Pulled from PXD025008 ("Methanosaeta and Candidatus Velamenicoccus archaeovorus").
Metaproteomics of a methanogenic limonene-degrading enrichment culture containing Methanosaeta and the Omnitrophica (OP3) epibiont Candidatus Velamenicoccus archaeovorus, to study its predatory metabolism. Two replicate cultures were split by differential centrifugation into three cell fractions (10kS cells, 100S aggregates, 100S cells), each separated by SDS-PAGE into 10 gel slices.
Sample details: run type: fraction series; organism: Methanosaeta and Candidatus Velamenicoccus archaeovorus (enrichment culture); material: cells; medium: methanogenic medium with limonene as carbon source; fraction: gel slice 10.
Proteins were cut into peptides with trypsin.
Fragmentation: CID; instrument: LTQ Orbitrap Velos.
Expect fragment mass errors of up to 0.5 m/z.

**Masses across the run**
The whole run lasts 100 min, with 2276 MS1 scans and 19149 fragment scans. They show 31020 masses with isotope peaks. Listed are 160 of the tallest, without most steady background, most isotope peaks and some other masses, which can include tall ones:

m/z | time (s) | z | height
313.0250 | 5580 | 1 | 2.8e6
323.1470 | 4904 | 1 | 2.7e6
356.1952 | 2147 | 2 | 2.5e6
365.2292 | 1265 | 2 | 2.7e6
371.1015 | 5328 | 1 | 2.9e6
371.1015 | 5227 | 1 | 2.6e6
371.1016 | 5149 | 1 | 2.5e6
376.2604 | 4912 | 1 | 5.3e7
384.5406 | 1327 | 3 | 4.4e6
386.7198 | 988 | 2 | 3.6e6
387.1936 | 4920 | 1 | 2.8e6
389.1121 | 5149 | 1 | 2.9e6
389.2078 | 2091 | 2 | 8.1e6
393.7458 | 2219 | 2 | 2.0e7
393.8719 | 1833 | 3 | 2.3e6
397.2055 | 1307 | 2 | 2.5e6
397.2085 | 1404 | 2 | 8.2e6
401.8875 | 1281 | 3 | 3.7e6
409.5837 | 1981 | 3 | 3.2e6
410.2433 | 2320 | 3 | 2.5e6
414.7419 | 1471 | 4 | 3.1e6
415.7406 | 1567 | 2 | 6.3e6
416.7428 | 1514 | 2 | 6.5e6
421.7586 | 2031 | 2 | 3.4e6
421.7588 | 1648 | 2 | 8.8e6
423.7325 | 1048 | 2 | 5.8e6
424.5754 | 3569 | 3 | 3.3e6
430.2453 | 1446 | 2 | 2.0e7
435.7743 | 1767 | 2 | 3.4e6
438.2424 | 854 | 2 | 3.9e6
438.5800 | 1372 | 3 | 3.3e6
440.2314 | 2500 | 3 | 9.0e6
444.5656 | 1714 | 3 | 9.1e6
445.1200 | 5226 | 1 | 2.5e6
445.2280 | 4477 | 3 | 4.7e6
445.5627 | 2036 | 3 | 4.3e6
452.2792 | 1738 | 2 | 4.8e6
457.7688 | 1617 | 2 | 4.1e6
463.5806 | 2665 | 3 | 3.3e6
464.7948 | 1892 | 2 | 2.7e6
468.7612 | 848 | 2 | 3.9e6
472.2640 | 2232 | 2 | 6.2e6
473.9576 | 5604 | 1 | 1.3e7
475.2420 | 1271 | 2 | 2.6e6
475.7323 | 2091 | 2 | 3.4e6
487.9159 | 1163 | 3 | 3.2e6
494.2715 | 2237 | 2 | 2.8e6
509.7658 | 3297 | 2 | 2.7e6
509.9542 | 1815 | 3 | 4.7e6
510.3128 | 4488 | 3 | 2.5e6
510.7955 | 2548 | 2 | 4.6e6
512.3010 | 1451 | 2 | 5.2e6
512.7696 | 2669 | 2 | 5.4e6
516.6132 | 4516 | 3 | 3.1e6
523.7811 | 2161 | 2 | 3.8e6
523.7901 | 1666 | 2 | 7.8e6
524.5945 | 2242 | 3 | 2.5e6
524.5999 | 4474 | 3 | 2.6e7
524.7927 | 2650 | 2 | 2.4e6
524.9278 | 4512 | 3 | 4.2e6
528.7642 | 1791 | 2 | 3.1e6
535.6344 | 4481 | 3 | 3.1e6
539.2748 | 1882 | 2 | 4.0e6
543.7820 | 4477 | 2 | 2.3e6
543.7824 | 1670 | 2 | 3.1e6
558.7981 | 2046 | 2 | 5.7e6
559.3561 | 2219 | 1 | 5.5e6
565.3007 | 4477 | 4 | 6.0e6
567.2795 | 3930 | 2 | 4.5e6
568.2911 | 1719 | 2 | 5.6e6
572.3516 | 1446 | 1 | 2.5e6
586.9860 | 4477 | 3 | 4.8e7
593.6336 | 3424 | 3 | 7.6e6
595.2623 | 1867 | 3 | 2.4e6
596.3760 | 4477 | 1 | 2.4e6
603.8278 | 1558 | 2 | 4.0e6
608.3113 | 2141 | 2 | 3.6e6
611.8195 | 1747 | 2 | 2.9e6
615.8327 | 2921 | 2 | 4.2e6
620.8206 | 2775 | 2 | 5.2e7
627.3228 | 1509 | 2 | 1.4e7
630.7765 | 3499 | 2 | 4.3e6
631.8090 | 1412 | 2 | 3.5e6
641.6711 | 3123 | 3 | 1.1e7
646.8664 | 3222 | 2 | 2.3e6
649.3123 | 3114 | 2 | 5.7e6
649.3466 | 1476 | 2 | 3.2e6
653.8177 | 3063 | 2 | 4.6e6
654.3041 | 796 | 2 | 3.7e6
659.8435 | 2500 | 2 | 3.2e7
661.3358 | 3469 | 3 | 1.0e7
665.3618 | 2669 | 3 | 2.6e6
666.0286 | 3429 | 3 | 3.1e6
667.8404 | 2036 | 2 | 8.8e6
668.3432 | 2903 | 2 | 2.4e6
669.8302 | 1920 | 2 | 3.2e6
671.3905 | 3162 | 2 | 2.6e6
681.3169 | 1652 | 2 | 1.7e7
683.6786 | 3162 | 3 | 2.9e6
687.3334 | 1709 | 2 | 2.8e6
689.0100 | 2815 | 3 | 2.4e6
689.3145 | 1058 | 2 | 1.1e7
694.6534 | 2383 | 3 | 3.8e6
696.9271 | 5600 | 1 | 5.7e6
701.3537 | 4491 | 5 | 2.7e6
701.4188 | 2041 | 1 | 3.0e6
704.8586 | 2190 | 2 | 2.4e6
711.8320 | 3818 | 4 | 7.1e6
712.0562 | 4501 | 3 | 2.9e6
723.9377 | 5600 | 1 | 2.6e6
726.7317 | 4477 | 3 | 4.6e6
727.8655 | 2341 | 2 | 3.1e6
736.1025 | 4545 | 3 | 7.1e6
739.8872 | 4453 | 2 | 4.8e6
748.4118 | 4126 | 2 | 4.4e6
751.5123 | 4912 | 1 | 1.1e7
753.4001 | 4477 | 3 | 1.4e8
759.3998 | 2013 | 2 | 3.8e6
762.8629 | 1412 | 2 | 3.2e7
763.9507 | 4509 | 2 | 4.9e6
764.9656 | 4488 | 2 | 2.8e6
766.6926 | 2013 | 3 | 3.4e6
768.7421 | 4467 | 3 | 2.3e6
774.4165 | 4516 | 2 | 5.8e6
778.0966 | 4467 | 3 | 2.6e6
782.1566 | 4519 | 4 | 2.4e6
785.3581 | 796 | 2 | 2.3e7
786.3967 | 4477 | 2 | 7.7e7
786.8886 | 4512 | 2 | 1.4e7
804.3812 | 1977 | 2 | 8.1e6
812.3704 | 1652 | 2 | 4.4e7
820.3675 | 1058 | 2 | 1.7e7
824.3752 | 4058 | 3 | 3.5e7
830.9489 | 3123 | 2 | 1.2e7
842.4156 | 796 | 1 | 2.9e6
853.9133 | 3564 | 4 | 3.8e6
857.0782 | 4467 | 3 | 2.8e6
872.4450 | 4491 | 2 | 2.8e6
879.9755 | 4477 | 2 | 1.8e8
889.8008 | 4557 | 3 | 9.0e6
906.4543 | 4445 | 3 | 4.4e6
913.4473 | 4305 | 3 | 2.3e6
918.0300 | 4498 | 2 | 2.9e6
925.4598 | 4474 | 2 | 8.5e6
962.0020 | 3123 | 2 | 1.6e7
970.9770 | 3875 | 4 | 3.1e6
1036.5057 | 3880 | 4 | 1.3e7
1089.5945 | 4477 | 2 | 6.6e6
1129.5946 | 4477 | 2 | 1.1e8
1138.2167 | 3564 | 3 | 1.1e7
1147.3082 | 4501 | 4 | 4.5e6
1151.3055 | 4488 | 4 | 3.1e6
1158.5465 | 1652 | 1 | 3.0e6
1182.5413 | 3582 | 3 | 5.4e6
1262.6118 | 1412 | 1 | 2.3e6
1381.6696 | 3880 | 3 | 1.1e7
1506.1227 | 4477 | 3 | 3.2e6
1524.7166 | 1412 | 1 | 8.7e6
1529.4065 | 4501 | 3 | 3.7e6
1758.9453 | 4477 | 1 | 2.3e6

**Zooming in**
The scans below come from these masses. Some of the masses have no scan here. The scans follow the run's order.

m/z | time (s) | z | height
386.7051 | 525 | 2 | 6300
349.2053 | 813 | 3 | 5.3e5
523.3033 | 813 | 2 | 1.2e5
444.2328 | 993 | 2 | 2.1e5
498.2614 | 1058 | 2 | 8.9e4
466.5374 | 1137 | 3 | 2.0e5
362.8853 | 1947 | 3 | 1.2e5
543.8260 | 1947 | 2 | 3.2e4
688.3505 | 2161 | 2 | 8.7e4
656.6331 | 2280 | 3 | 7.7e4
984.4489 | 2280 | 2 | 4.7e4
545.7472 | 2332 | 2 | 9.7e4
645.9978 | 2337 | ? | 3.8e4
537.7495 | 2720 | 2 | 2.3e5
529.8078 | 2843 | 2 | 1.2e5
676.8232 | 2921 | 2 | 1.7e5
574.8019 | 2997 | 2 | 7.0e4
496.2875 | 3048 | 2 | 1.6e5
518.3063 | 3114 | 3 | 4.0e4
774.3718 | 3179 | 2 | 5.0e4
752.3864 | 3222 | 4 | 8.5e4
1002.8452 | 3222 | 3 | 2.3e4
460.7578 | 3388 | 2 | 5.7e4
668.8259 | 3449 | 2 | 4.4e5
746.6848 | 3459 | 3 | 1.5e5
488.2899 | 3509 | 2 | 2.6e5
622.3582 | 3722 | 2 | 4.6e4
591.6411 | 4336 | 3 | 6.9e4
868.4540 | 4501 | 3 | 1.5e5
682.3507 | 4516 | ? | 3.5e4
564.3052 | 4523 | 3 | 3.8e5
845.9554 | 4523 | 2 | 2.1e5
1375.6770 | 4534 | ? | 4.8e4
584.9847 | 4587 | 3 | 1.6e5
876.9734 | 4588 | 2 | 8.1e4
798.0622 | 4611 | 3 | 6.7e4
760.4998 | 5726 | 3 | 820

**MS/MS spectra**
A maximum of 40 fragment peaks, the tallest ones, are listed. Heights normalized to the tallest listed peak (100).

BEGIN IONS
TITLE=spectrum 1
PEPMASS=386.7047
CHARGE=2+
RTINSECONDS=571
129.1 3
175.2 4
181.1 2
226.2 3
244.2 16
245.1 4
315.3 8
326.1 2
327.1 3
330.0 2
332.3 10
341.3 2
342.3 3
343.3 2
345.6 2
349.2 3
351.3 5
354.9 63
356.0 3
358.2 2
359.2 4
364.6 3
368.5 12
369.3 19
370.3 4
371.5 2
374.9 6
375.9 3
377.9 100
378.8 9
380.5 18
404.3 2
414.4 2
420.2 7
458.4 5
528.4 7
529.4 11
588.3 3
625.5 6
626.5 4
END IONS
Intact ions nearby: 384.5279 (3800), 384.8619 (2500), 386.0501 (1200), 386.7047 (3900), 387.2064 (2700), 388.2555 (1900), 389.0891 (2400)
Potential peptides:
* M(ox)PNVAPK - high, 99%
Peak annotations: 244.2 (y2) | 315.3 (y3) | 342.3 (b3-NH3) | 359.2 (b3) | 377.9 (precursor-H2O^2) | 414.4 (y4) | 458.4 (b4) | 528.4 (y5) | 529.4 (b5) | 625.5 (y6)

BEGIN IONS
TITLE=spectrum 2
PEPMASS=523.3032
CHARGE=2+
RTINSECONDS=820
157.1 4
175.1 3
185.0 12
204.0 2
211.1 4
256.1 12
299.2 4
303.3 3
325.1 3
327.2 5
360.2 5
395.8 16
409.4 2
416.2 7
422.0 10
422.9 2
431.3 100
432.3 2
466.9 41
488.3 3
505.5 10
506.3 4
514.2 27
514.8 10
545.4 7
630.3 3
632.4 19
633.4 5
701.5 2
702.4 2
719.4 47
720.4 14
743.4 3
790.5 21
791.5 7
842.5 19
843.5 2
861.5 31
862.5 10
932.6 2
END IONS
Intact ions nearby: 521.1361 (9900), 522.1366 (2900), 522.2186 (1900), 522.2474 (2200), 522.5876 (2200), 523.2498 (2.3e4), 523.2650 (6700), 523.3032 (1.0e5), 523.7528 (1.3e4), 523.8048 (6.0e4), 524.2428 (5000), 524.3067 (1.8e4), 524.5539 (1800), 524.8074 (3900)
Potential peptides:
* LAAASSEIKR - high, 99%
Peak annotations: 175.1 (y1) | 185.0 (b2) | 256.1 (b3) | 299.2 (a4) | 303.3 (y2) | 327.2 (b4) | 360.2 (y6^2) | 395.8 (y7^2) | 416.2 (y3) | 431.3 (y8^2) | 466.9 (y9^2) | 514.2 (precursor-H2O^2) | 545.4 (y4) | 630.3 (b7) | 632.4 (y5) | 633.4 (y5 iso1) | 701.5 (y6-H2O) | 719.4 (y6) | 720.4 (y6 iso1) | 743.4 (b8) | 790.5 (y7) | 791.5 (y7 iso1) | 861.5 (y8) | 862.5 (y8 iso1) | 932.6 (y9)

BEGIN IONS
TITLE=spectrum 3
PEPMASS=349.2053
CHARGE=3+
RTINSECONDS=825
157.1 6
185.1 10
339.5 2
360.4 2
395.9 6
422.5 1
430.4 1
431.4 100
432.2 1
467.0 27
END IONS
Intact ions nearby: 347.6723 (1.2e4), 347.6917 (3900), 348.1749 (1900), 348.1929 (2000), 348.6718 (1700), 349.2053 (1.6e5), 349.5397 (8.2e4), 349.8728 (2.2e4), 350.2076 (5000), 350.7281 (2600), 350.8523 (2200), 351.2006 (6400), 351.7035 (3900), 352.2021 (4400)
Same neutral mass as scan 2, at another charge and at about the same time. Shared peaks include that scan's b2, y6^2, y7^2, y8^2 and y9^2.
Potential peptides:
* LAAASSEIKR - fairly high, 90%
Peak annotations: 185.1 (b2) | 360.4 (y6^2) | 395.9 (y7^2) | 431.4 (y8^2) | 467.0 (y9^2)

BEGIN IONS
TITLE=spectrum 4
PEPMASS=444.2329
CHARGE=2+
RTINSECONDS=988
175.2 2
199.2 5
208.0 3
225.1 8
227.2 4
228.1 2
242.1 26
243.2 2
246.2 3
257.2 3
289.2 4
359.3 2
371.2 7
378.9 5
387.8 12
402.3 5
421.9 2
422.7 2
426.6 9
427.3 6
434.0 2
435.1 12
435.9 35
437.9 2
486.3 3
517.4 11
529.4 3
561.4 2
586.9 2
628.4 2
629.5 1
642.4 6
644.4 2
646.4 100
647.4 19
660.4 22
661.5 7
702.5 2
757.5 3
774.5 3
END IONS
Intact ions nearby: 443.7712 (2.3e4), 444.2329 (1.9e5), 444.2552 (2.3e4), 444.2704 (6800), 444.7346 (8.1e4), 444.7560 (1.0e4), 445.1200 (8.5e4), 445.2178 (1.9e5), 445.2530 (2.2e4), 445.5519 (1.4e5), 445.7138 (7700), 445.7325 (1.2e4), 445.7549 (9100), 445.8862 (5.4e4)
Potential peptides:
* LQEDINR - fairly high, 95%
Peak annotations: 175.2 (y1) | 225.1 (b2-NH3) | 242.1 (b2) | 289.2 (y2) | 371.2 (b3) | 387.8 (y6^2) | 402.3 (y3) | 435.1 (precursor-H2O^2) | 486.3 (b4) | 517.4 (y4) | 628.4 (y5-H2O) | 646.4 (y5) | 647.4 (y5 iso1) | 757.5 (y6-NH3) | 774.5 (y6)

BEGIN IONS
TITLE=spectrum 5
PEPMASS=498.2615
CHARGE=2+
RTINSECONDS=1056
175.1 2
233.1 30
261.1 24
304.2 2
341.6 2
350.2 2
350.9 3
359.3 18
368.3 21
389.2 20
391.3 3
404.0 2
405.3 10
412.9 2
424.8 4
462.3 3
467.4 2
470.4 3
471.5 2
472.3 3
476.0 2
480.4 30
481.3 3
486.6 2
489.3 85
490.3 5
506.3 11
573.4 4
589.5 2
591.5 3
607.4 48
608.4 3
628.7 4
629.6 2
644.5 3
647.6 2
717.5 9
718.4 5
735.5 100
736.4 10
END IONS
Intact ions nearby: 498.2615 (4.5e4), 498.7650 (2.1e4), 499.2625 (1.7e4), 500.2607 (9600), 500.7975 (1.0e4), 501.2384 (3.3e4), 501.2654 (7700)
Potential peptides:
* FIQTTTER - high, 99%
Peak annotations: 175.1 (y1) | 233.1 (a2) | 261.1 (b2) | 304.2 (y2) | 359.3 (y6-H2O^2) | 368.3 (y6^2) | 389.2 (b3) | 405.3 (y3) | 424.8 (y7^2) | 462.3 (a4) | 472.3 (b4-H2O) | 489.3 (precursor-H2O^2) | 506.3 (y4) | 573.4 (b5-H2O) | 591.5 (b5) | 607.4 (y5) | 608.4 (y5 iso1) | 735.5 (y6) | 736.4 (y6 iso1)

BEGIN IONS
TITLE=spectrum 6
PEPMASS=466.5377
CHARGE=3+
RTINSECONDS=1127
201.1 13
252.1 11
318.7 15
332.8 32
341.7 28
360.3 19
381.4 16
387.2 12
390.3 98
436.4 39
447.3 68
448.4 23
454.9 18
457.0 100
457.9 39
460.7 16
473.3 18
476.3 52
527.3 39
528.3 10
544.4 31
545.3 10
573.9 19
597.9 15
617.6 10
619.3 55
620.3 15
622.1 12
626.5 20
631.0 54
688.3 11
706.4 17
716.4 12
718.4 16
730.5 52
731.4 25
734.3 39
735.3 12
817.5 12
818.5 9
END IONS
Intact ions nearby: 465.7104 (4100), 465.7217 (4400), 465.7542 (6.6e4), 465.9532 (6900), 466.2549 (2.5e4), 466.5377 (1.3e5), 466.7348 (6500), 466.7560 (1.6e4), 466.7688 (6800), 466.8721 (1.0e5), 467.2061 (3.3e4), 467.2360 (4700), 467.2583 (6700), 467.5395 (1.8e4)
Potential peptides:
* HNFQHN(deam)GDWGGK - high, 99%
Peak annotations: 252.1 (b2) | 332.8 (b5^2) | 390.3 (b6^2) | 436.4 (y8^2) | 447.3 (y4) | 448.4 (y4 iso1) | 460.7 (precursor-H2O^3) | 476.3 (b8^2) | 527.3 (b4) | 528.3 (b4 iso1) | 573.9 (y10^2) | 597.9 (b10^2) | 619.3 (y6) | 620.3 (y6 iso1) | 626.5 (b11^2) | 631.0 (y11^2) | 734.3 (y7) | 735.3 (y7 iso1)

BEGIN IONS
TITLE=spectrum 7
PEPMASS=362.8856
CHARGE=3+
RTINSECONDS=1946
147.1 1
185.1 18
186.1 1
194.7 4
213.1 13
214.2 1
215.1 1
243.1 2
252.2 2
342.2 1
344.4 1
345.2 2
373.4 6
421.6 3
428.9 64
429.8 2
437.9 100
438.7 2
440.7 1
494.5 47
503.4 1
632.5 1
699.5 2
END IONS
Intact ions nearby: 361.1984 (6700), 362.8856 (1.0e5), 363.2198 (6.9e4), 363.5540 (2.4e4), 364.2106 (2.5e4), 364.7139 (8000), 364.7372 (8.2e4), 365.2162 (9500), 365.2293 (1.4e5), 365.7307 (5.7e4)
Potential peptides:
* VLEIEDIKK - high, 99%
Peak annotations: 185.1 (a2) | 194.7 (y3^2) | 213.1 (b2) | 373.4 (y6^2) | 428.9 (y7-H2O^2) | 437.9 (y7^2) | 494.5 (y8^2) | 503.4 (y4)

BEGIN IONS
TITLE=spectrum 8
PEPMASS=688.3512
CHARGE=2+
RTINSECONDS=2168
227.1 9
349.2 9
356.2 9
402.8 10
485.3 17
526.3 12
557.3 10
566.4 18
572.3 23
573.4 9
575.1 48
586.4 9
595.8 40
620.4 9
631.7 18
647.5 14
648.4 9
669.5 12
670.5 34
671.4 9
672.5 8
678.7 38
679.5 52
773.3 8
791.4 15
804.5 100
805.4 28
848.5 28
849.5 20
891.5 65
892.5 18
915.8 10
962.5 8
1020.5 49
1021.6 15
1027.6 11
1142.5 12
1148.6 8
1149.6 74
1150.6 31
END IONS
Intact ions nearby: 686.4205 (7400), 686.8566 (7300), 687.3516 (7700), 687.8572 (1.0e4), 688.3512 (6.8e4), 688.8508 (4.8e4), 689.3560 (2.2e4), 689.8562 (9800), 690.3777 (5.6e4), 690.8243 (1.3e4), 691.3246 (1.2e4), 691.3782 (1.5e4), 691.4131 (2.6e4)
Potential peptides:
* LLEESPSSALDSK - high, 99%
Peak annotations: 227.1 (b2) | 349.2 (y3) | 356.2 (b3) | 402.8 (y8^2) | 485.3 (b4) | 566.4 (y11-H2O^2) | 572.3 (b5) | 573.4 (b5 iso1) | 620.4 (y6) | 669.5 (b6) | 679.5 (precursor-H2O^2) | 804.5 (y8) | 805.4 (y8 iso1) | 891.5 (y9) | 892.5 (y9 iso1) | 1020.5 (y10) | 1021.6 (y10 iso1) | 1027.6 (b10) | 1142.5 (b11) | 1149.6 (y11) | 1150.6 (y11 iso1)

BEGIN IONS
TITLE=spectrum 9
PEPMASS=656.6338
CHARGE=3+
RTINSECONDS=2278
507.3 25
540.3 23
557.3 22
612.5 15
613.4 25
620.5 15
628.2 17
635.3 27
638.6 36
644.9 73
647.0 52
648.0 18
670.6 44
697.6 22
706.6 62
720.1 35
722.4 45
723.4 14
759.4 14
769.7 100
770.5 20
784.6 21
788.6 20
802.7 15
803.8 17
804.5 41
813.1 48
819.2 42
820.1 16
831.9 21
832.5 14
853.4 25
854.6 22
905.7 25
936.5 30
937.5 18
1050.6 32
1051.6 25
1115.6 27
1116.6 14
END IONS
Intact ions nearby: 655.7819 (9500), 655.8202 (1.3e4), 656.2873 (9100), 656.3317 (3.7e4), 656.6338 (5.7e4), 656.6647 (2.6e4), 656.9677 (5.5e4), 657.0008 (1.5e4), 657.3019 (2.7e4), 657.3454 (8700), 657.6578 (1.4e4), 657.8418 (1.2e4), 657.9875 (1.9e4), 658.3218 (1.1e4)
Potential peptides:
* ASNAGGVATSGLEMSQNSMR - high, 99%
Peak annotations: 507.3 (y4) | 557.3 (b7) | 620.5 (y11^2) | 628.2 (b8) | 635.3 (y5) | 670.6 (y12^2) | 706.6 (y13^2) | 722.4 (y6) | 723.4 (y6 iso1) | 784.6 (y15^2) | 788.6 (b17^2) | 813.1 (y16^2) | 831.9 (b18^2) | 853.4 (y7) | 905.7 (y18^2) | 1115.6 (b13) | 1116.6 (b13 iso1)

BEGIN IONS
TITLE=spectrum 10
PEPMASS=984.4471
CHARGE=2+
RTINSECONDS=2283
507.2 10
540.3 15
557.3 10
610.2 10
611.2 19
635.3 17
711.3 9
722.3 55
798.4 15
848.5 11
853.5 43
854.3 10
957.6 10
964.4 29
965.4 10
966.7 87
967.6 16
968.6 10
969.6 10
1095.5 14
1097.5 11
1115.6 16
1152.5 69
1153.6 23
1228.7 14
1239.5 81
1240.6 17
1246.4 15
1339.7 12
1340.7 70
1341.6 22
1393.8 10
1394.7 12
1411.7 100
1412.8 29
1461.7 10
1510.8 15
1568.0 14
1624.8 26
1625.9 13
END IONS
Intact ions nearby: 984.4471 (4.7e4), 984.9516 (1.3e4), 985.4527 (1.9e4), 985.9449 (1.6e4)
Same neutral mass as scan 9, at another charge and at about the same time. Shared peaks include that scan's b7, b13, y4, y5, y6 and y7.
Potential peptides:
* ASNAGGVATSGLEMSQNSMR - high, 99%
Peak annotations: 507.2 (y4) | 540.3 (b7-NH3) | 557.3 (b7) | 610.2 (b8-H2O) | 611.2 (b8-NH3) | 635.3 (y5) | 711.3 (b9-H2O) | 722.3 (y6) | 798.4 (b10-H2O) | 848.5 (y17^2) | 853.5 (y7) | 964.4 (y8-H2O) | 969.6 (b12-NH3) | 1095.5 (y9) | 1097.5 (b13-H2O) | 1115.6 (b13) | 1152.5 (y10) | 1153.6 (y10 iso1) | 1228.7 (b14-H2O) | 1239.5 (y11) | 1240.6 (y11 iso1) | 1340.7 (y12) | 1341.6 (y12 iso1) | 1393.8 (y13-H2O) | 1394.7 (y13-NH3) | 1411.7 (y13) | 1412.8 (y13 iso1) | 1461.7 (b16) | 1510.8 (y14) | 1624.8 (y16) | 1625.9 (y16 iso1)

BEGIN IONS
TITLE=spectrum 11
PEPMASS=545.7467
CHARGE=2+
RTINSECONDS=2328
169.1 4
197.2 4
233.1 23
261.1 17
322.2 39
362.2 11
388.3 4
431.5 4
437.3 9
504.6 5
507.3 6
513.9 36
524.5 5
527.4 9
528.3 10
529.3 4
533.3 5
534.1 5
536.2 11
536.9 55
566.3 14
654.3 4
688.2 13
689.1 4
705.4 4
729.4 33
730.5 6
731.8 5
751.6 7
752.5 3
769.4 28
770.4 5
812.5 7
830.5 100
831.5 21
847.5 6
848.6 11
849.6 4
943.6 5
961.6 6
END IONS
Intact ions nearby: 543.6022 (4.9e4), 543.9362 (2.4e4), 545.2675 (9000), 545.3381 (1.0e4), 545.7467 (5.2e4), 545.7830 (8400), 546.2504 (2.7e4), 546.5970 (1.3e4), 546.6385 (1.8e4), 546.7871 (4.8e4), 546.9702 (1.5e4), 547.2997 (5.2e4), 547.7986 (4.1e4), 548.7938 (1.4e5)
Potential peptides:
* M(ox)ITYEDFR - high, 99%
Peak annotations: 233.1 (a2) | 261.1 (b2) | 322.2 (y2) | 362.2 (b3) | 437.3 (y3) | 507.3 (b4-H2O) | 536.9 (precursor-H2O^2) | 566.3 (y4) | 654.3 (b5) | 729.4 (y5) | 730.5 (y5 iso1) | 769.4 (b6) | 770.4 (b6 iso1) | 812.5 (y6-H2O) | 830.5 (y6) | 831.5 (y6 iso1) | 943.6 (y7)

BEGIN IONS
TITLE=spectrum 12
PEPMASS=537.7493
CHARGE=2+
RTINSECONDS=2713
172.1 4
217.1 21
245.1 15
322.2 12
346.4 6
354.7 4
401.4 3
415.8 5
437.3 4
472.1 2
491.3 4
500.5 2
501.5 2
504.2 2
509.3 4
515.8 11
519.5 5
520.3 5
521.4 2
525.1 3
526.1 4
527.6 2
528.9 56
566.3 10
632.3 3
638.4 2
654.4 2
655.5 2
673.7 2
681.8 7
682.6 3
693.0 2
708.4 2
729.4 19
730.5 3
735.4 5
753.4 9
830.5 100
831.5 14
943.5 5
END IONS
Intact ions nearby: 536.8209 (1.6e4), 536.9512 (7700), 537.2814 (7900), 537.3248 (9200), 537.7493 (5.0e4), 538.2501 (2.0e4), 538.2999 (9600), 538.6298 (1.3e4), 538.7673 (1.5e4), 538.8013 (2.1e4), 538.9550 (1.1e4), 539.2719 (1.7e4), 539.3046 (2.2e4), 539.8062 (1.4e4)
Relative to scan 11, this peptide measures about 15.99 Da lighter. Shared peaks include that scan's y2, y3, y4, y5, y6 and y7. Shifted by that mass: scan 11's b2 to 245.1, b3 to 346.4, b5 to 638.4, b6 to 753.4.
Potential peptides:
* MITYEDFR - high, 99%
Peak annotations: 217.1 (a2) | 245.1 (b2) | 322.2 (y2) | 346.4 (b3) | 415.8 (y6^2) | 437.3 (y3) | 491.3 (b4-H2O) | 509.3 (b4) | 528.9 (precursor-H2O^2) | 566.3 (y4) | 638.4 (b5) | 729.4 (y5) | 730.5 (y5 iso1) | 735.4 (b6-H2O) | 753.4 (b6) | 830.5 (y6) | 831.5 (y6 iso1) | 943.5 (y7)

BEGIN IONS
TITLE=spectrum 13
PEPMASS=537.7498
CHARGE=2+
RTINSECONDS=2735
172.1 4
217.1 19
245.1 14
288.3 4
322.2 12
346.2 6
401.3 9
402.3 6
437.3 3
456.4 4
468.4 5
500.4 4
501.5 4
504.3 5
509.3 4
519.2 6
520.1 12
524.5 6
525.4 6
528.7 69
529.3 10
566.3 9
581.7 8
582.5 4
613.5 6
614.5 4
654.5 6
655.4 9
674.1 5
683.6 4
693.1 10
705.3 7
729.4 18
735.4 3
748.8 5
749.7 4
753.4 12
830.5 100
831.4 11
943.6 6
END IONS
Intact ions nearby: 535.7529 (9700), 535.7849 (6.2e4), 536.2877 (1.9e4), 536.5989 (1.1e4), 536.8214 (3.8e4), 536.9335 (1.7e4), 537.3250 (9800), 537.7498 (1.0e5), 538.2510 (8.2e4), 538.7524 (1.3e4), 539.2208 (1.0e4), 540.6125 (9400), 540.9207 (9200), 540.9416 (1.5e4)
Same precursor as scan 12 and at about the same time. The peaks in common include that scan's b4, b6, y2, y3, y4, y5, y6 and y7.
Potential peptides:
* MITYEDFR - high, 99%
Peak annotations: 217.1 (a2) | 245.1 (b2) | 322.2 (y2) | 346.2 (b3) | 437.3 (y3) | 509.3 (b4) | 528.7 (precursor-H2O^2) | 566.3 (y4) | 729.4 (y5) | 735.4 (b6-H2O) | 753.4 (b6) | 830.5 (y6) | 831.4 (y6 iso1) | 943.6 (y7)

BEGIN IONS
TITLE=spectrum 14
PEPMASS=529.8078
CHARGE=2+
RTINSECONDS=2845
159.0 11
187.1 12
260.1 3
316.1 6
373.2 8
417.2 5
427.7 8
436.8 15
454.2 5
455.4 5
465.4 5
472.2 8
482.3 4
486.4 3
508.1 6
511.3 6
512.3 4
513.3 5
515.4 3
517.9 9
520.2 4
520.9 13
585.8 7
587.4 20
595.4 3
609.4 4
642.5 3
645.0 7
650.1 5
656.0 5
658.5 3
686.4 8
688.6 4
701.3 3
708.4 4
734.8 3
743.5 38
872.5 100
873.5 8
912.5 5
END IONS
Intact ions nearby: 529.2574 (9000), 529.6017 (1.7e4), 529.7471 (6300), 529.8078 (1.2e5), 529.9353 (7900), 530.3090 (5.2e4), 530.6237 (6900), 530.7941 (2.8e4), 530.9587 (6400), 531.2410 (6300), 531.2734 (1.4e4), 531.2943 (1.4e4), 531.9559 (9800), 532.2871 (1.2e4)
Potential peptides:
* SVEGVDVLLK - high, 99%
Peak annotations: 159.0 (a2) | 187.1 (b2) | 260.1 (y2) | 316.1 (b3) | 436.8 (y8^2) | 454.2 (b5-H2O) | 472.2 (b5) | 486.4 (y9^2) | 520.9 (precursor-H2O^2) | 587.4 (y5) | 743.5 (y7) | 872.5 (y8) | 873.5 (y8 iso1) | 912.5 (b9)

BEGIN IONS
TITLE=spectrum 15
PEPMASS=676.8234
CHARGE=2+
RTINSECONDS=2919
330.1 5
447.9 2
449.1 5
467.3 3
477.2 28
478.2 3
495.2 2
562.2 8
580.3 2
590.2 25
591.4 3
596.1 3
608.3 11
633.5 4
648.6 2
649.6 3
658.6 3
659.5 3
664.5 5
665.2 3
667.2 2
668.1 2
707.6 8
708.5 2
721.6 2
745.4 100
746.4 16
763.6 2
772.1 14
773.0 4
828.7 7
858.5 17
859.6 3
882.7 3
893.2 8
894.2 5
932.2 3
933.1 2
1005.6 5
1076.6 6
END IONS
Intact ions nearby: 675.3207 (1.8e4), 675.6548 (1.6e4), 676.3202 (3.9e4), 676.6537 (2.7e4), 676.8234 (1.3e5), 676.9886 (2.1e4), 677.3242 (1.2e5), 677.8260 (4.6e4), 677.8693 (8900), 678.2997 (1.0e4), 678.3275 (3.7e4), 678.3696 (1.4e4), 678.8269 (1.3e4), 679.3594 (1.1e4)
Potential peptides:
* EM(ox)AFIPGLDSEK - high, 99%
Peak annotations: 330.1 (b3-H2O) | 467.3 (a4) | 477.2 (b4-H2O) | 495.2 (b4) | 580.3 (a5) | 590.2 (b5-H2O) | 591.4 (y5) | 608.3 (b5) | 745.4 (y7) | 746.4 (y7 iso1) | 858.5 (y8) | 859.6 (y8 iso1) | 1005.6 (y9) | 1076.6 (y10)

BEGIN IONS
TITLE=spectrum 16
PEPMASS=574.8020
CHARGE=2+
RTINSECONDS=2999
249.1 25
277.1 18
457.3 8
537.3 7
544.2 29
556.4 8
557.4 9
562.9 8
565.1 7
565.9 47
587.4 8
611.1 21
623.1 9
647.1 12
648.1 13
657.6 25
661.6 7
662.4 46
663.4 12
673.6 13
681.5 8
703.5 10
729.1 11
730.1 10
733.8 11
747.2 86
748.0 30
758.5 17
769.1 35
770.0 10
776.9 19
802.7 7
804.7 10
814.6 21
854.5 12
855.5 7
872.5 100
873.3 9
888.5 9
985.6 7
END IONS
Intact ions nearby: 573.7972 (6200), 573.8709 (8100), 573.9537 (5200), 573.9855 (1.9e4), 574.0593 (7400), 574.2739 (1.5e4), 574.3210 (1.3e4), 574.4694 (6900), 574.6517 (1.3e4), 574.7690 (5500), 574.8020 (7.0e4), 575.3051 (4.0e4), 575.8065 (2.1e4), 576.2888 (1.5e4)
Potential peptides:
* YLNTLSYFK - high, 99%
Peak annotations: 249.1 (a2) | 277.1 (b2) | 457.3 (y3) | 544.2 (y4) | 565.9 (precursor-H2O^2) | 587.4 (b5-H2O) | 758.5 (y6) | 854.5 (y7-H2O) | 872.5 (y7) | 873.3 (y7 iso1)

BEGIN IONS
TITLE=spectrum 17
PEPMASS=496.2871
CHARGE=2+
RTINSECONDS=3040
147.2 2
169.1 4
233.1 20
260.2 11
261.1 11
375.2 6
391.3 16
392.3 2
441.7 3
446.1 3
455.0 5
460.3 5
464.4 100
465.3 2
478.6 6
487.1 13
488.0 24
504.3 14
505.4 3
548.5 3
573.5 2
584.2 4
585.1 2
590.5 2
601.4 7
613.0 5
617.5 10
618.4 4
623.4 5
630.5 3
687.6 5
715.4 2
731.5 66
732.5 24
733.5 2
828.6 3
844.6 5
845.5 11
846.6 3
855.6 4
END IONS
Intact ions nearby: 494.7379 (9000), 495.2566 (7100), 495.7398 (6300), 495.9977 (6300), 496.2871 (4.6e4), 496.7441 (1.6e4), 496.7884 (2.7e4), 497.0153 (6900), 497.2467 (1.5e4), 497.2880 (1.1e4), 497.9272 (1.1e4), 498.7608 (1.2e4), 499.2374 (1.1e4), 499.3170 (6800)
Potential peptides:
* M(ox)INILMIK - high, 99%
Peak annotations: 147.2 (y1) | 233.1 (a2) | 260.2 (y2) | 261.1 (b2) | 375.2 (b3) | 391.3 (y3) | 392.3 (y3 iso1) | 460.3 (a4) | 487.1 (precursor-H2O^2) | 504.3 (y4) | 505.4 (y4 iso1) | 601.4 (b5) | 617.5 (y5) | 618.4 (y5 iso1) | 715.4 (b6-NH3) | 731.5 (y6) | 828.6 (b7-NH3) | 844.6 (y7) | 845.5 (b7) | 846.6 (b7 iso1)

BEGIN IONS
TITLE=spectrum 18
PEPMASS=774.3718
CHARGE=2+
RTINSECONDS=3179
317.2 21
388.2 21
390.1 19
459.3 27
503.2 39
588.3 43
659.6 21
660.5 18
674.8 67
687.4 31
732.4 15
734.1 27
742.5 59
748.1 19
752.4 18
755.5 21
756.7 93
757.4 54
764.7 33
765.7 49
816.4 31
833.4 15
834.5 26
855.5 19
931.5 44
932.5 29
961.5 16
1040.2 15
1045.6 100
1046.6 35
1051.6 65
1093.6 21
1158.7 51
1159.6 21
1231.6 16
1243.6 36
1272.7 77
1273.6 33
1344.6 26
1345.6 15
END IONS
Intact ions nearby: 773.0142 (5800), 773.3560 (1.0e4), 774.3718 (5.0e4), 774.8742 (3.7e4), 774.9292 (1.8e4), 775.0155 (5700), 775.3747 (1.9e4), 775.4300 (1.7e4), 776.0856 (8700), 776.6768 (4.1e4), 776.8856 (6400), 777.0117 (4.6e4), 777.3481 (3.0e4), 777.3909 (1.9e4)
Potential peptides:
* M(ox)QNLNDEVEAALGK - high, 99%
Peak annotations: 317.2 (y3) | 388.2 (y4) | 390.1 (b3) | 459.3 (y5) | 503.2 (b4) | 588.3 (y6) | 687.4 (y7) | 732.4 (b6) | 765.7 (precursor-H2O^2) | 816.4 (y8) | 931.5 (y9) | 932.5 (y9 iso1) | 1045.6 (y10) | 1046.6 (y10 iso1) | 1158.7 (y11) | 1159.6 (y11 iso1) | 1231.6 (b11) | 1272.7 (y12) | 1273.6 (y12 iso1) | 1344.6 (b12) | 1345.6 (b12 iso1)

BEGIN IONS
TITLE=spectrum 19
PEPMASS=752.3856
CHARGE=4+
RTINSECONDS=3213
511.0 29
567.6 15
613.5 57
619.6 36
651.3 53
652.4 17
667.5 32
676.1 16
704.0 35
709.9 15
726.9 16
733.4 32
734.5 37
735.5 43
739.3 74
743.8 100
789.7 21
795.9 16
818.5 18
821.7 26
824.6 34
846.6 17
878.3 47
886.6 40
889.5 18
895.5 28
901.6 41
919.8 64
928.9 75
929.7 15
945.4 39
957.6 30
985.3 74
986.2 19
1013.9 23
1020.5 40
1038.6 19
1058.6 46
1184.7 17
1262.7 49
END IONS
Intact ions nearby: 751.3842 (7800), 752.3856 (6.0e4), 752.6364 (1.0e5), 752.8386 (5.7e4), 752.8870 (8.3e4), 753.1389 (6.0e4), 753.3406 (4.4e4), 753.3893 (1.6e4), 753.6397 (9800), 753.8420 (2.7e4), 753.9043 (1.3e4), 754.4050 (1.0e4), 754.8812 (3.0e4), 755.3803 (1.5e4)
Potential peptides:
* RLQEQLSESIKPTMITIGTEQSTEMR - fairly high, 90%
Peak annotations: 619.6 (b16^3) | 676.1 (b18^3) | 709.9 (b19^3) | 821.7 (b14^2) | 824.6 (b22^3) | 878.3 (b15^2) | 928.9 (b16^2) | 985.3 (b17^2) | 1013.9 (b18^2) | 1038.6 (y9) | 1184.7 (b10)

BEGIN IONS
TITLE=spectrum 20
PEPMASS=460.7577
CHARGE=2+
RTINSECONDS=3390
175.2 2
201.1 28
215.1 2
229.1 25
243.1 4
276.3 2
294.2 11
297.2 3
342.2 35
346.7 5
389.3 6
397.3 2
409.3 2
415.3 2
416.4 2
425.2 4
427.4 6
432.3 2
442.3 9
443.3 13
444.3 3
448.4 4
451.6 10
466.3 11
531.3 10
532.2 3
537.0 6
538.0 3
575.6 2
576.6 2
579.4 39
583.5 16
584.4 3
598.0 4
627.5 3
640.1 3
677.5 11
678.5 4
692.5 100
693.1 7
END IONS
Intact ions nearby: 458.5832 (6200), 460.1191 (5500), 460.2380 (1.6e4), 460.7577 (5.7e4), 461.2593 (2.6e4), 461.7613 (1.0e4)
Potential peptides:
* DILLGDFK - high, 99%
Peak annotations: 201.1 (a2) | 229.1 (b2) | 276.3 (y2-H2O) | 294.2 (y2) | 342.2 (b3) | 346.7 (y6^2) | 409.3 (y3) | 451.6 (precursor-H2O^2) | 466.3 (y4) | 579.4 (y5) | 627.5 (b6) | 692.5 (y6)

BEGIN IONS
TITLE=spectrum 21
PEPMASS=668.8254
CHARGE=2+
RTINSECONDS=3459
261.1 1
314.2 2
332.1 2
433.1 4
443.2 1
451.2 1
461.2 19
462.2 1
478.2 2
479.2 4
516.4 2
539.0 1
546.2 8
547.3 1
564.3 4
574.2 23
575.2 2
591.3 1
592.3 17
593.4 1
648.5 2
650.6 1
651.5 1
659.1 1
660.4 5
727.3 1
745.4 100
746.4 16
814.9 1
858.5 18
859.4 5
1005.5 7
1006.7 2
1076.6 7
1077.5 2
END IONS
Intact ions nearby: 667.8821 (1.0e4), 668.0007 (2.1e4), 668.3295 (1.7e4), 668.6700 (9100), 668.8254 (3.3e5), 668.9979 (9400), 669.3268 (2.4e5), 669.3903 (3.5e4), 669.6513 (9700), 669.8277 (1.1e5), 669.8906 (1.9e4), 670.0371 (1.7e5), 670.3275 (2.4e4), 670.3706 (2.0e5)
Relative to scan 15, this peptide measures about 16.00 Da lighter. Shared peaks include that scan's y5, y7, y8, y9 and y10. Moved by the same mass: that scan's b4 to 479.2, b5 to 592.3.
Potential peptides:
* EMAFIPGLDSEK - high, 99%
Peak annotations: 261.1 (b2) | 314.2 (b3-H2O) | 332.1 (b3) | 461.2 (b4-H2O) | 462.2 (b4-H2O iso1) | 478.2 (y4) | 479.2 (b4) | 564.3 (a5) | 574.2 (b5-H2O or y5-NH3) | 591.3 (y5) | 592.3 (b5) | 593.4 (b5 iso1) | 648.5 (y6) | 745.4 (y7) | 746.4 (b7) | 858.5 (y8) | 859.4 (b8) | 1005.5 (y9) | 1006.7 (y9 iso1) | 1076.6 (y10) | 1077.5 (y10 iso1)

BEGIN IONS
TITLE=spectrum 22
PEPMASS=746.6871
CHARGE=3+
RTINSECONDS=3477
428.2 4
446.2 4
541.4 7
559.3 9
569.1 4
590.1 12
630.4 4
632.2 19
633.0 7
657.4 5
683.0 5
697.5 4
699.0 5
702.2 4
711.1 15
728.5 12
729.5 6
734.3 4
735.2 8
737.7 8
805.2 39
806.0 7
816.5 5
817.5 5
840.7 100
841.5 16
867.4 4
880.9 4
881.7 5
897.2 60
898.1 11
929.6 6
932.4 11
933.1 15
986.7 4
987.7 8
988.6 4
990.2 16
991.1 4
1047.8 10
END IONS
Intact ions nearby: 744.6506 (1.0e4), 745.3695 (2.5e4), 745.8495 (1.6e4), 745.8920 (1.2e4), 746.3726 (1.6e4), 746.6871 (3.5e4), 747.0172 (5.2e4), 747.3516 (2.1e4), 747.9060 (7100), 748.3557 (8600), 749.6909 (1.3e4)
Potential peptides:
* SGDDALADEIDDQYKIDINK - high, 99%
Peak annotations: 428.2 (b5-H2O) | 446.2 (b5) | 559.3 (b6) | 630.4 (b7) | 683.0 (y11^2) | 805.2 (y13^2) | 840.7 (y14^2) | 897.2 (y15^2) | 932.4 (y16^2) | 933.1 (b17^2) | 987.7 (b10) | 988.6 (b10 iso1) | 990.2 (y17^2) | 1047.8 (y18^2)

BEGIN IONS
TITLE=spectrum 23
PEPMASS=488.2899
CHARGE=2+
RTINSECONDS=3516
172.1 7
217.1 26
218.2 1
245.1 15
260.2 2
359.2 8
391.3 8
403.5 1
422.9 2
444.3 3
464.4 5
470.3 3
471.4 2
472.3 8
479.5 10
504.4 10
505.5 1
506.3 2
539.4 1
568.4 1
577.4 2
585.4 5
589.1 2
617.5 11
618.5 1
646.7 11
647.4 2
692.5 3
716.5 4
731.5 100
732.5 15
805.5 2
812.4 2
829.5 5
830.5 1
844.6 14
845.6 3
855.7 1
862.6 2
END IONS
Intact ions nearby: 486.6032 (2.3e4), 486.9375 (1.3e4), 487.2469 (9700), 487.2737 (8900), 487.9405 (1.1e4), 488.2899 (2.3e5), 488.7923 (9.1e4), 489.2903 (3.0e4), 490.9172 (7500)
Compared with scan 17, this peptide measures about 15.99 Da lighter. Shared peaks include scan 17's y2, y3, y4, y5, y6 and y7. Moved by the same mass: scan 17's b2 to 245.1, b3 to 359.2, b5 to 585.4, b7 to 829.5.
Potential peptides:
* MINILMIK - high, 99%
Peak annotations: 217.1 (a2) | 245.1 (b2) | 260.2 (y2) | 359.2 (b3) | 391.3 (y3) | 444.3 (a4) | 472.3 (b4) | 479.5 (precursor-H2O^2) | 504.4 (y4) | 505.5 (y4 iso1) | 585.4 (b5) | 617.5 (y5) | 618.5 (y5 iso1) | 716.5 (b6) | 731.5 (y6) | 732.5 (y6 iso1) | 829.5 (b7) | 830.5 (b7 iso1) | 844.6 (y7) | 845.6 (y7 iso1)

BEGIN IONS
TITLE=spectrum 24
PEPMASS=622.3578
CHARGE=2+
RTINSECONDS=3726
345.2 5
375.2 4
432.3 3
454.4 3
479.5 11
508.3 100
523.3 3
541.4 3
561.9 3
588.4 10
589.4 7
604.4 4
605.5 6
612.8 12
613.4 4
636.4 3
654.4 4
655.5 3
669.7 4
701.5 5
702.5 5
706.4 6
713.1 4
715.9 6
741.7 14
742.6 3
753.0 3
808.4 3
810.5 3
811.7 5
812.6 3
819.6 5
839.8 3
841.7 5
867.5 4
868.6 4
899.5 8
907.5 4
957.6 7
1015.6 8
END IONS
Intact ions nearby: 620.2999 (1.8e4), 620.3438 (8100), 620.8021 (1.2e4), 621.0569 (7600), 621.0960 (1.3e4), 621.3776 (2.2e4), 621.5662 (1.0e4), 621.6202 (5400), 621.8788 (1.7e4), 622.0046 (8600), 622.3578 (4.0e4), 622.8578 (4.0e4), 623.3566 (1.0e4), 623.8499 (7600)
Potential peptides:
* DIPVIM(ox)ITGIR - fairly high, 90%
Peak annotations: 345.2 (y3) | 508.3 (y9^2) | 541.4 (y5-H2O) | 613.4 (precursor-H2O^2) | 706.4 (y6) | 819.6 (y7) | 899.5 (b8) | 1015.6 (y9)

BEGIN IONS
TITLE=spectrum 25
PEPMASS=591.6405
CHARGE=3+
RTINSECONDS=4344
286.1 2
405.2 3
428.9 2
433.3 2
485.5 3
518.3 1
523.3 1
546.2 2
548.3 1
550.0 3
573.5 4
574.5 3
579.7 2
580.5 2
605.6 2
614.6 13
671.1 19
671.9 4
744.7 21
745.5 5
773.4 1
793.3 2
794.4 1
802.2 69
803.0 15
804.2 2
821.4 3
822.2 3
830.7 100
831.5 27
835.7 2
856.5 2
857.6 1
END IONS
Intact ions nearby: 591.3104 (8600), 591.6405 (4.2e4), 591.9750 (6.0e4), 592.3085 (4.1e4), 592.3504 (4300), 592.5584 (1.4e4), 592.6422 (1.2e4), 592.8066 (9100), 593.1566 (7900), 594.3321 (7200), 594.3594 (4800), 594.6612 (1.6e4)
Potential peptides:
* LGDFIEEIGFETFKK - high, 99%
Peak annotations: 286.1 (b3) | 485.5 (y8^2) | 550.0 (y9^2) | 614.6 (y10^2) | 671.1 (y11^2) | 744.7 (y12^2) | 802.2 (y13^2) | 821.4 (y14-H2O^2) | 830.7 (y14^2) | 856.5 (y7) | 857.6 (y7 iso1)

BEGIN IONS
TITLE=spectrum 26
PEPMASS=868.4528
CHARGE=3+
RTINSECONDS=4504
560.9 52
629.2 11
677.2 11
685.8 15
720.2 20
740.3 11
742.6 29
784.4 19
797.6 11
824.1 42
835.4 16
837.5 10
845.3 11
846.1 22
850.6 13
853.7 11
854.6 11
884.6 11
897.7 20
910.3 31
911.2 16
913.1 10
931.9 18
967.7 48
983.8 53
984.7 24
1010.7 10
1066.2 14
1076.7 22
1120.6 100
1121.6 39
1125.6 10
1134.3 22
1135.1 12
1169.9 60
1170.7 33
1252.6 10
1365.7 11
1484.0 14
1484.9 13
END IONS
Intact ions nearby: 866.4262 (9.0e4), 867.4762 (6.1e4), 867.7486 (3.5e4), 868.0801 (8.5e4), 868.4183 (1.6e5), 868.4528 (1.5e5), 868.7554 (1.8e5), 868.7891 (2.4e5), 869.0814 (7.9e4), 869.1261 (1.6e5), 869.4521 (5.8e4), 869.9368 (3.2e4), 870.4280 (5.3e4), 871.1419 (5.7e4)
Potential peptides:
* TNKVDLILLDINMPGMN(deam)GFEVIR - fairly high, 90%
Peak annotations: 560.9 (y10^2) | 677.2 (b12^2) | 720.2 (y6) | 740.3 (y13^2) | 742.6 (b13^2) | 784.4 (b7) | 797.6 (y14^2) | 835.4 (y7) | 897.7 (b8) | 910.3 (y16^2) | 1010.7 (b9) | 1120.6 (y10) | 1121.6 (y10 iso1) | 1125.6 (b10) | 1365.7 (y12) | 1484.0 (b13) | 1484.9 (b13 iso1)

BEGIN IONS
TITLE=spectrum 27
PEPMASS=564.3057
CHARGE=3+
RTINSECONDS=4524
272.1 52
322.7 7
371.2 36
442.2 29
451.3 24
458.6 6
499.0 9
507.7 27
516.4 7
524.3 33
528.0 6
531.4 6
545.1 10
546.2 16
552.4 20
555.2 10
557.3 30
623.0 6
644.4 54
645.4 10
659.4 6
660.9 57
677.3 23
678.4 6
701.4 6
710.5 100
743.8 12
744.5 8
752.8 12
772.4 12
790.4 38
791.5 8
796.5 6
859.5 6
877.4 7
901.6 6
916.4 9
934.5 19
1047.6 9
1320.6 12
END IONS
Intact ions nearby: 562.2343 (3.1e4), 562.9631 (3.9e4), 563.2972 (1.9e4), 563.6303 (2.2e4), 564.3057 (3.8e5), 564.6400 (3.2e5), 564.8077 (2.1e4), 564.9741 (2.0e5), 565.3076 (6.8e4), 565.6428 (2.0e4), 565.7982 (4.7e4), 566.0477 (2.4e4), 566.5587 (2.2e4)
Potential peptides:
* VSFTELLSGLSDAVPR - high, 99%
Peak annotations: 272.1 (y2) | 322.7 (y6^2) | 371.2 (y3) | 442.2 (y4) | 451.3 (y9^2) | 458.6 (b9-H2O^2) | 499.0 (y10-H2O^2) | 507.7 (y10^2) | 524.3 (b10^2) | 546.2 (b5-H2O) | 555.2 (y11-H2O^2) | 557.3 (y5) | 644.4 (y6) | 645.4 (y6 iso1) | 659.4 (b6-H2O) | 660.9 (b13^2) | 677.3 (b6) | 678.4 (b6 iso1) | 701.4 (b14-H2O^2) | 710.5 (b14^2) | 743.8 (y14-H2O^2) | 752.8 (y14^2) | 772.4 (b7-H2O) | 790.4 (b7) | 791.5 (b7 iso1) | 796.5 (y15^2) | 859.5 (b8-H2O) | 877.4 (b8) | 901.6 (y9) | 916.4 (b9-H2O) | 934.5 (b9) | 1047.6 (b10) | 1320.6 (b13)

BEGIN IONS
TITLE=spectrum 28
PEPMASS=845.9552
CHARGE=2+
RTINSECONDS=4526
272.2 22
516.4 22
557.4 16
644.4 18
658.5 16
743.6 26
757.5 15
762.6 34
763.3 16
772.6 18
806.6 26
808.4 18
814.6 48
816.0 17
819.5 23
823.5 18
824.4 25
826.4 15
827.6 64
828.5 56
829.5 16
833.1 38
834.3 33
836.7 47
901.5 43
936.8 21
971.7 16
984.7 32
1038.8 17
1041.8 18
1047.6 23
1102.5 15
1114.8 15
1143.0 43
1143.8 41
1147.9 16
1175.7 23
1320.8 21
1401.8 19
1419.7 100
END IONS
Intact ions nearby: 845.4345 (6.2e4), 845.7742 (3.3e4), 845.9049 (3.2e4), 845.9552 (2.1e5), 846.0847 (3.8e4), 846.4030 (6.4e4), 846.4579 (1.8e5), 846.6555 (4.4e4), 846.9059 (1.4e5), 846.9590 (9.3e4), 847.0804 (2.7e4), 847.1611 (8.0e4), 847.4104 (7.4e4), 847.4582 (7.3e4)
Same neutral mass as scan 27, in a different charge state and at about the same time. Recurring here: scan 27's b10, b13, y2, y5, y6 and y9.
Potential peptides:
* VSFTELLSGLSDAVPR - fairly high, 90%
Peak annotations: 272.2 (y2) | 557.4 (y5) | 644.4 (y6) | 757.5 (y7) | 762.6 (a7) | 772.6 (b7-H2O) | 814.6 (y8) | 836.7 (precursor-H2O^2) | 901.5 (y9) | 1047.6 (b10) | 1320.8 (b13) | 1401.8 (b14-H2O) | 1419.7 (b14)

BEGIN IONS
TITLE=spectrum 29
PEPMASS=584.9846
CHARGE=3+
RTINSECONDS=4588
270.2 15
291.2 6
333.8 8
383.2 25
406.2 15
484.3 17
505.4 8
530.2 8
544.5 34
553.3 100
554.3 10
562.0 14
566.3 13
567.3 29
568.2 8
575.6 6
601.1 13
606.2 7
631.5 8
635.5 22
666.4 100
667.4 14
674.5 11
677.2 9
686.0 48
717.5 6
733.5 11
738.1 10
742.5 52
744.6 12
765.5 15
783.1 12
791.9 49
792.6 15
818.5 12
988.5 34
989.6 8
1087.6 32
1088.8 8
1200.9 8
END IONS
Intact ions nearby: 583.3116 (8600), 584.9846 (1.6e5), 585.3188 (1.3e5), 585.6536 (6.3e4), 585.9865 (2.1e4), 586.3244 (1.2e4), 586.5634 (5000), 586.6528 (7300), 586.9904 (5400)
Potential peptides:
* GLVITFLDEVLFDSGK - high, 99%
Peak annotations: 270.2 (b3) | 291.2 (y3) | 333.8 (y6^2) | 383.2 (b4 or y7^2) | 406.2 (y4) | 484.3 (b5) | 505.4 (y9^2) | 544.5 (b10^2) | 553.3 (y5) | 554.3 (y5 iso1) | 562.0 (y10^2) | 601.1 (b11^2) | 631.5 (b6) | 635.5 (y11^2) | 666.4 (y6) | 667.4 (y6 iso1) | 674.5 (b12^2) | 686.0 (y12^2) | 733.5 (y13-H2O^2) | 742.5 (y13^2) | 744.6 (b7) | 765.5 (y7) | 783.1 (y14-H2O^2) | 791.9 (y14^2) | 988.5 (b9) | 989.6 (b9 iso1) | 1087.6 (b10) | 1088.8 (b10 iso1) | 1200.9 (b11)

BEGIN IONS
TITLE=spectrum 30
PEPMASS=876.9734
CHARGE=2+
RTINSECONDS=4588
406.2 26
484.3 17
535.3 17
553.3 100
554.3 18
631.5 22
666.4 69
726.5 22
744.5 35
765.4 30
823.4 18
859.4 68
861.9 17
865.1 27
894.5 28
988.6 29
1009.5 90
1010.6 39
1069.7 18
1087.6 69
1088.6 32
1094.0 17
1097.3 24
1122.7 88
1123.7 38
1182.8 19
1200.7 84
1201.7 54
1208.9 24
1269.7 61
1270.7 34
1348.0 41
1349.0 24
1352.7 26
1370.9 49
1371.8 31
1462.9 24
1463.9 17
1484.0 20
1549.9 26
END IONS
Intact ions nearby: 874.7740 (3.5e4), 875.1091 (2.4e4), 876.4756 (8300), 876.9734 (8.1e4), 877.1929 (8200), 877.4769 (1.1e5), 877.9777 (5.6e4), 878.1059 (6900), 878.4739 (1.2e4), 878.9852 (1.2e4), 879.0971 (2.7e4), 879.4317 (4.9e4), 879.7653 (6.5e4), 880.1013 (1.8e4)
The same neutral mass as scan 29, in a different charge state and at about the same time. The peaks in common include that scan's b7, b9, b10, b11, y4, y5, y6 and y7.
Potential peptides:
* GLVITFLDEVLFDSGK - high, 99%
Peak annotations: 406.2 (y4) | 484.3 (b5) | 535.3 (y5-H2O) | 553.3 (y5) | 554.3 (y5 iso1) | 631.5 (b6) | 666.4 (y6) | 726.5 (b7-H2O) | 744.5 (b7) | 765.4 (y7) | 894.5 (y8) | 988.6 (b9) | 1009.5 (y9) | 1010.6 (y9 iso1) | 1069.7 (b10-H2O) | 1087.6 (b10) | 1088.6 (b10 iso1) | 1122.7 (y10) | 1123.7 (y10 iso1) | 1182.8 (b11-H2O) | 1200.7 (b11) | 1201.7 (b11 iso1) | 1269.7 (y11) | 1270.7 (y11 iso1) | 1352.7 (y12-H2O) | 1370.9 (y12) | 1371.8 (y12 iso1) | 1462.9 (b13) | 1463.9 (b13 iso1) | 1484.0 (y13) | 1549.9 (b14)

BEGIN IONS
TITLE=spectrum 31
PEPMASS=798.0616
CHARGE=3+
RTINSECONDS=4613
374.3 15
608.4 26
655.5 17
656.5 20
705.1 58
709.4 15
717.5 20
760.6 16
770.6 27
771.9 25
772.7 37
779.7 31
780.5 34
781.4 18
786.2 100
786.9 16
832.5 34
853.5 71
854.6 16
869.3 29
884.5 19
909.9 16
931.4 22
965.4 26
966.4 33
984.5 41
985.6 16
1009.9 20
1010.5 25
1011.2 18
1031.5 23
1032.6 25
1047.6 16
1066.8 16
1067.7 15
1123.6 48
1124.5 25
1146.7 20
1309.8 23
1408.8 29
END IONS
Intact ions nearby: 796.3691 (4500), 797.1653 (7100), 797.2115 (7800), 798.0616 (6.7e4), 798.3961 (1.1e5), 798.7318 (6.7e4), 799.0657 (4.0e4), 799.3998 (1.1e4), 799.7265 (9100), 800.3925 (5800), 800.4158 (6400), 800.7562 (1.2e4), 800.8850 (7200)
Potential peptides:
* VDNN(deam)LVYLVDYVMGSTYANLK - low, 55%
* VDN(deam)NLVYLVDYVMGSTYANLK - very low, 30%
Peak annotations (top candidate): 374.3 (y3) | 608.4 (y5) | 655.5 (b11^2) | 656.5 (b6) | 705.1 (b12^2) | 709.4 (y6) | 770.6 (b13^2) | 853.5 (y8) | 854.6 (y8 iso1) | 869.3 (y15^2) | 984.5 (y9) | 985.6 (y9 iso1) | 1009.9 (b18^2) | 1031.5 (b9) | 1032.6 (y18^2) | 1123.6 (b20^2) | 1146.7 (b10) | 1309.8 (b11) | 1408.8 (b12)

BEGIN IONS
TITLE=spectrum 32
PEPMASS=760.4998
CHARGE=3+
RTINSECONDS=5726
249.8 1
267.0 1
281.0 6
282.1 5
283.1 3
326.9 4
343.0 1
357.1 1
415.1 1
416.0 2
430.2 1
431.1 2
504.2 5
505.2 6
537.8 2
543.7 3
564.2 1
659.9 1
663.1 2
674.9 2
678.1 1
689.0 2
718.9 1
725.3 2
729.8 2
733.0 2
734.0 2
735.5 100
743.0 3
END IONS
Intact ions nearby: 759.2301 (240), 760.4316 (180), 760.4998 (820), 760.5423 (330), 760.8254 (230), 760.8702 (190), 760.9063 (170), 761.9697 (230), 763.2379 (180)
Potential peptides: no confident match

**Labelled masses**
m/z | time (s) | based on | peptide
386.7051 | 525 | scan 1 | M(ox)PNVAPK
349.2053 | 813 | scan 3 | LAAASSEIKR
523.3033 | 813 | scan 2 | LAAASSEIKR
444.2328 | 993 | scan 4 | LQEDINR
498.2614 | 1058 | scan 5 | FIQTTTER
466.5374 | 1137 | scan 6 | HNFQHN(deam)GDWGGK
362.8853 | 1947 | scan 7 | VLEIEDIKK
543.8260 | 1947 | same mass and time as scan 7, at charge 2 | VLEIEDIKK
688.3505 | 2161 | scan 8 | LLEESPSSALDSK
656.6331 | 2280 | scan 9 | ASNAGGVATSGLEMSQNSMR
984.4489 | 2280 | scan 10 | ASNAGGVATSGLEMSQNSMR
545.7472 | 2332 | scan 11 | M(ox)ITYEDFR
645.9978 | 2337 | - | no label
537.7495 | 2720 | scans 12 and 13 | MITYEDFR
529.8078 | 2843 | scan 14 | SVEGVDVLLK
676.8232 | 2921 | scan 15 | EM(ox)AFIPGLDSEK
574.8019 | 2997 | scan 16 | YLNTLSYFK
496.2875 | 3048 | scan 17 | M(ox)INILMIK
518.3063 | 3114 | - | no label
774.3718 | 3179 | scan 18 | M(ox)QNLNDEVEAALGK
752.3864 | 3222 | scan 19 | RLQEQLSESIKPTMITIGTEQSTEMR
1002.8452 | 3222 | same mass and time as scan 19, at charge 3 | RLQEQLSESIKPTMITIGTEQSTEMR
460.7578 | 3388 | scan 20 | DILLGDFK
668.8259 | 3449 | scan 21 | EMAFIPGLDSEK
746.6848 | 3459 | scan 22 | SGDDALADEIDDQYKIDINK
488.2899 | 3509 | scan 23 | MINILMIK
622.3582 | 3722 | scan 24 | DIPVIM(ox)ITGIR
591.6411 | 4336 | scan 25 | LGDFIEEIGFETFKK
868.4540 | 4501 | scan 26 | TNKVDLILLDINMPGMN(deam)GFEVIR
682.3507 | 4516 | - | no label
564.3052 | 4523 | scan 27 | VSFTELLSGLSDAVPR
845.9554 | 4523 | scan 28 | VSFTELLSGLSDAVPR
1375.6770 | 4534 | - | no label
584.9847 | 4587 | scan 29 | GLVITFLDEVLFDSGK
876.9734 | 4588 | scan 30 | GLVITFLDEVLFDSGK
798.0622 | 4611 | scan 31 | VDNN(deam)LVYLVDYVMGSTYANLK (site uncertain)
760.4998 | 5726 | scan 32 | no label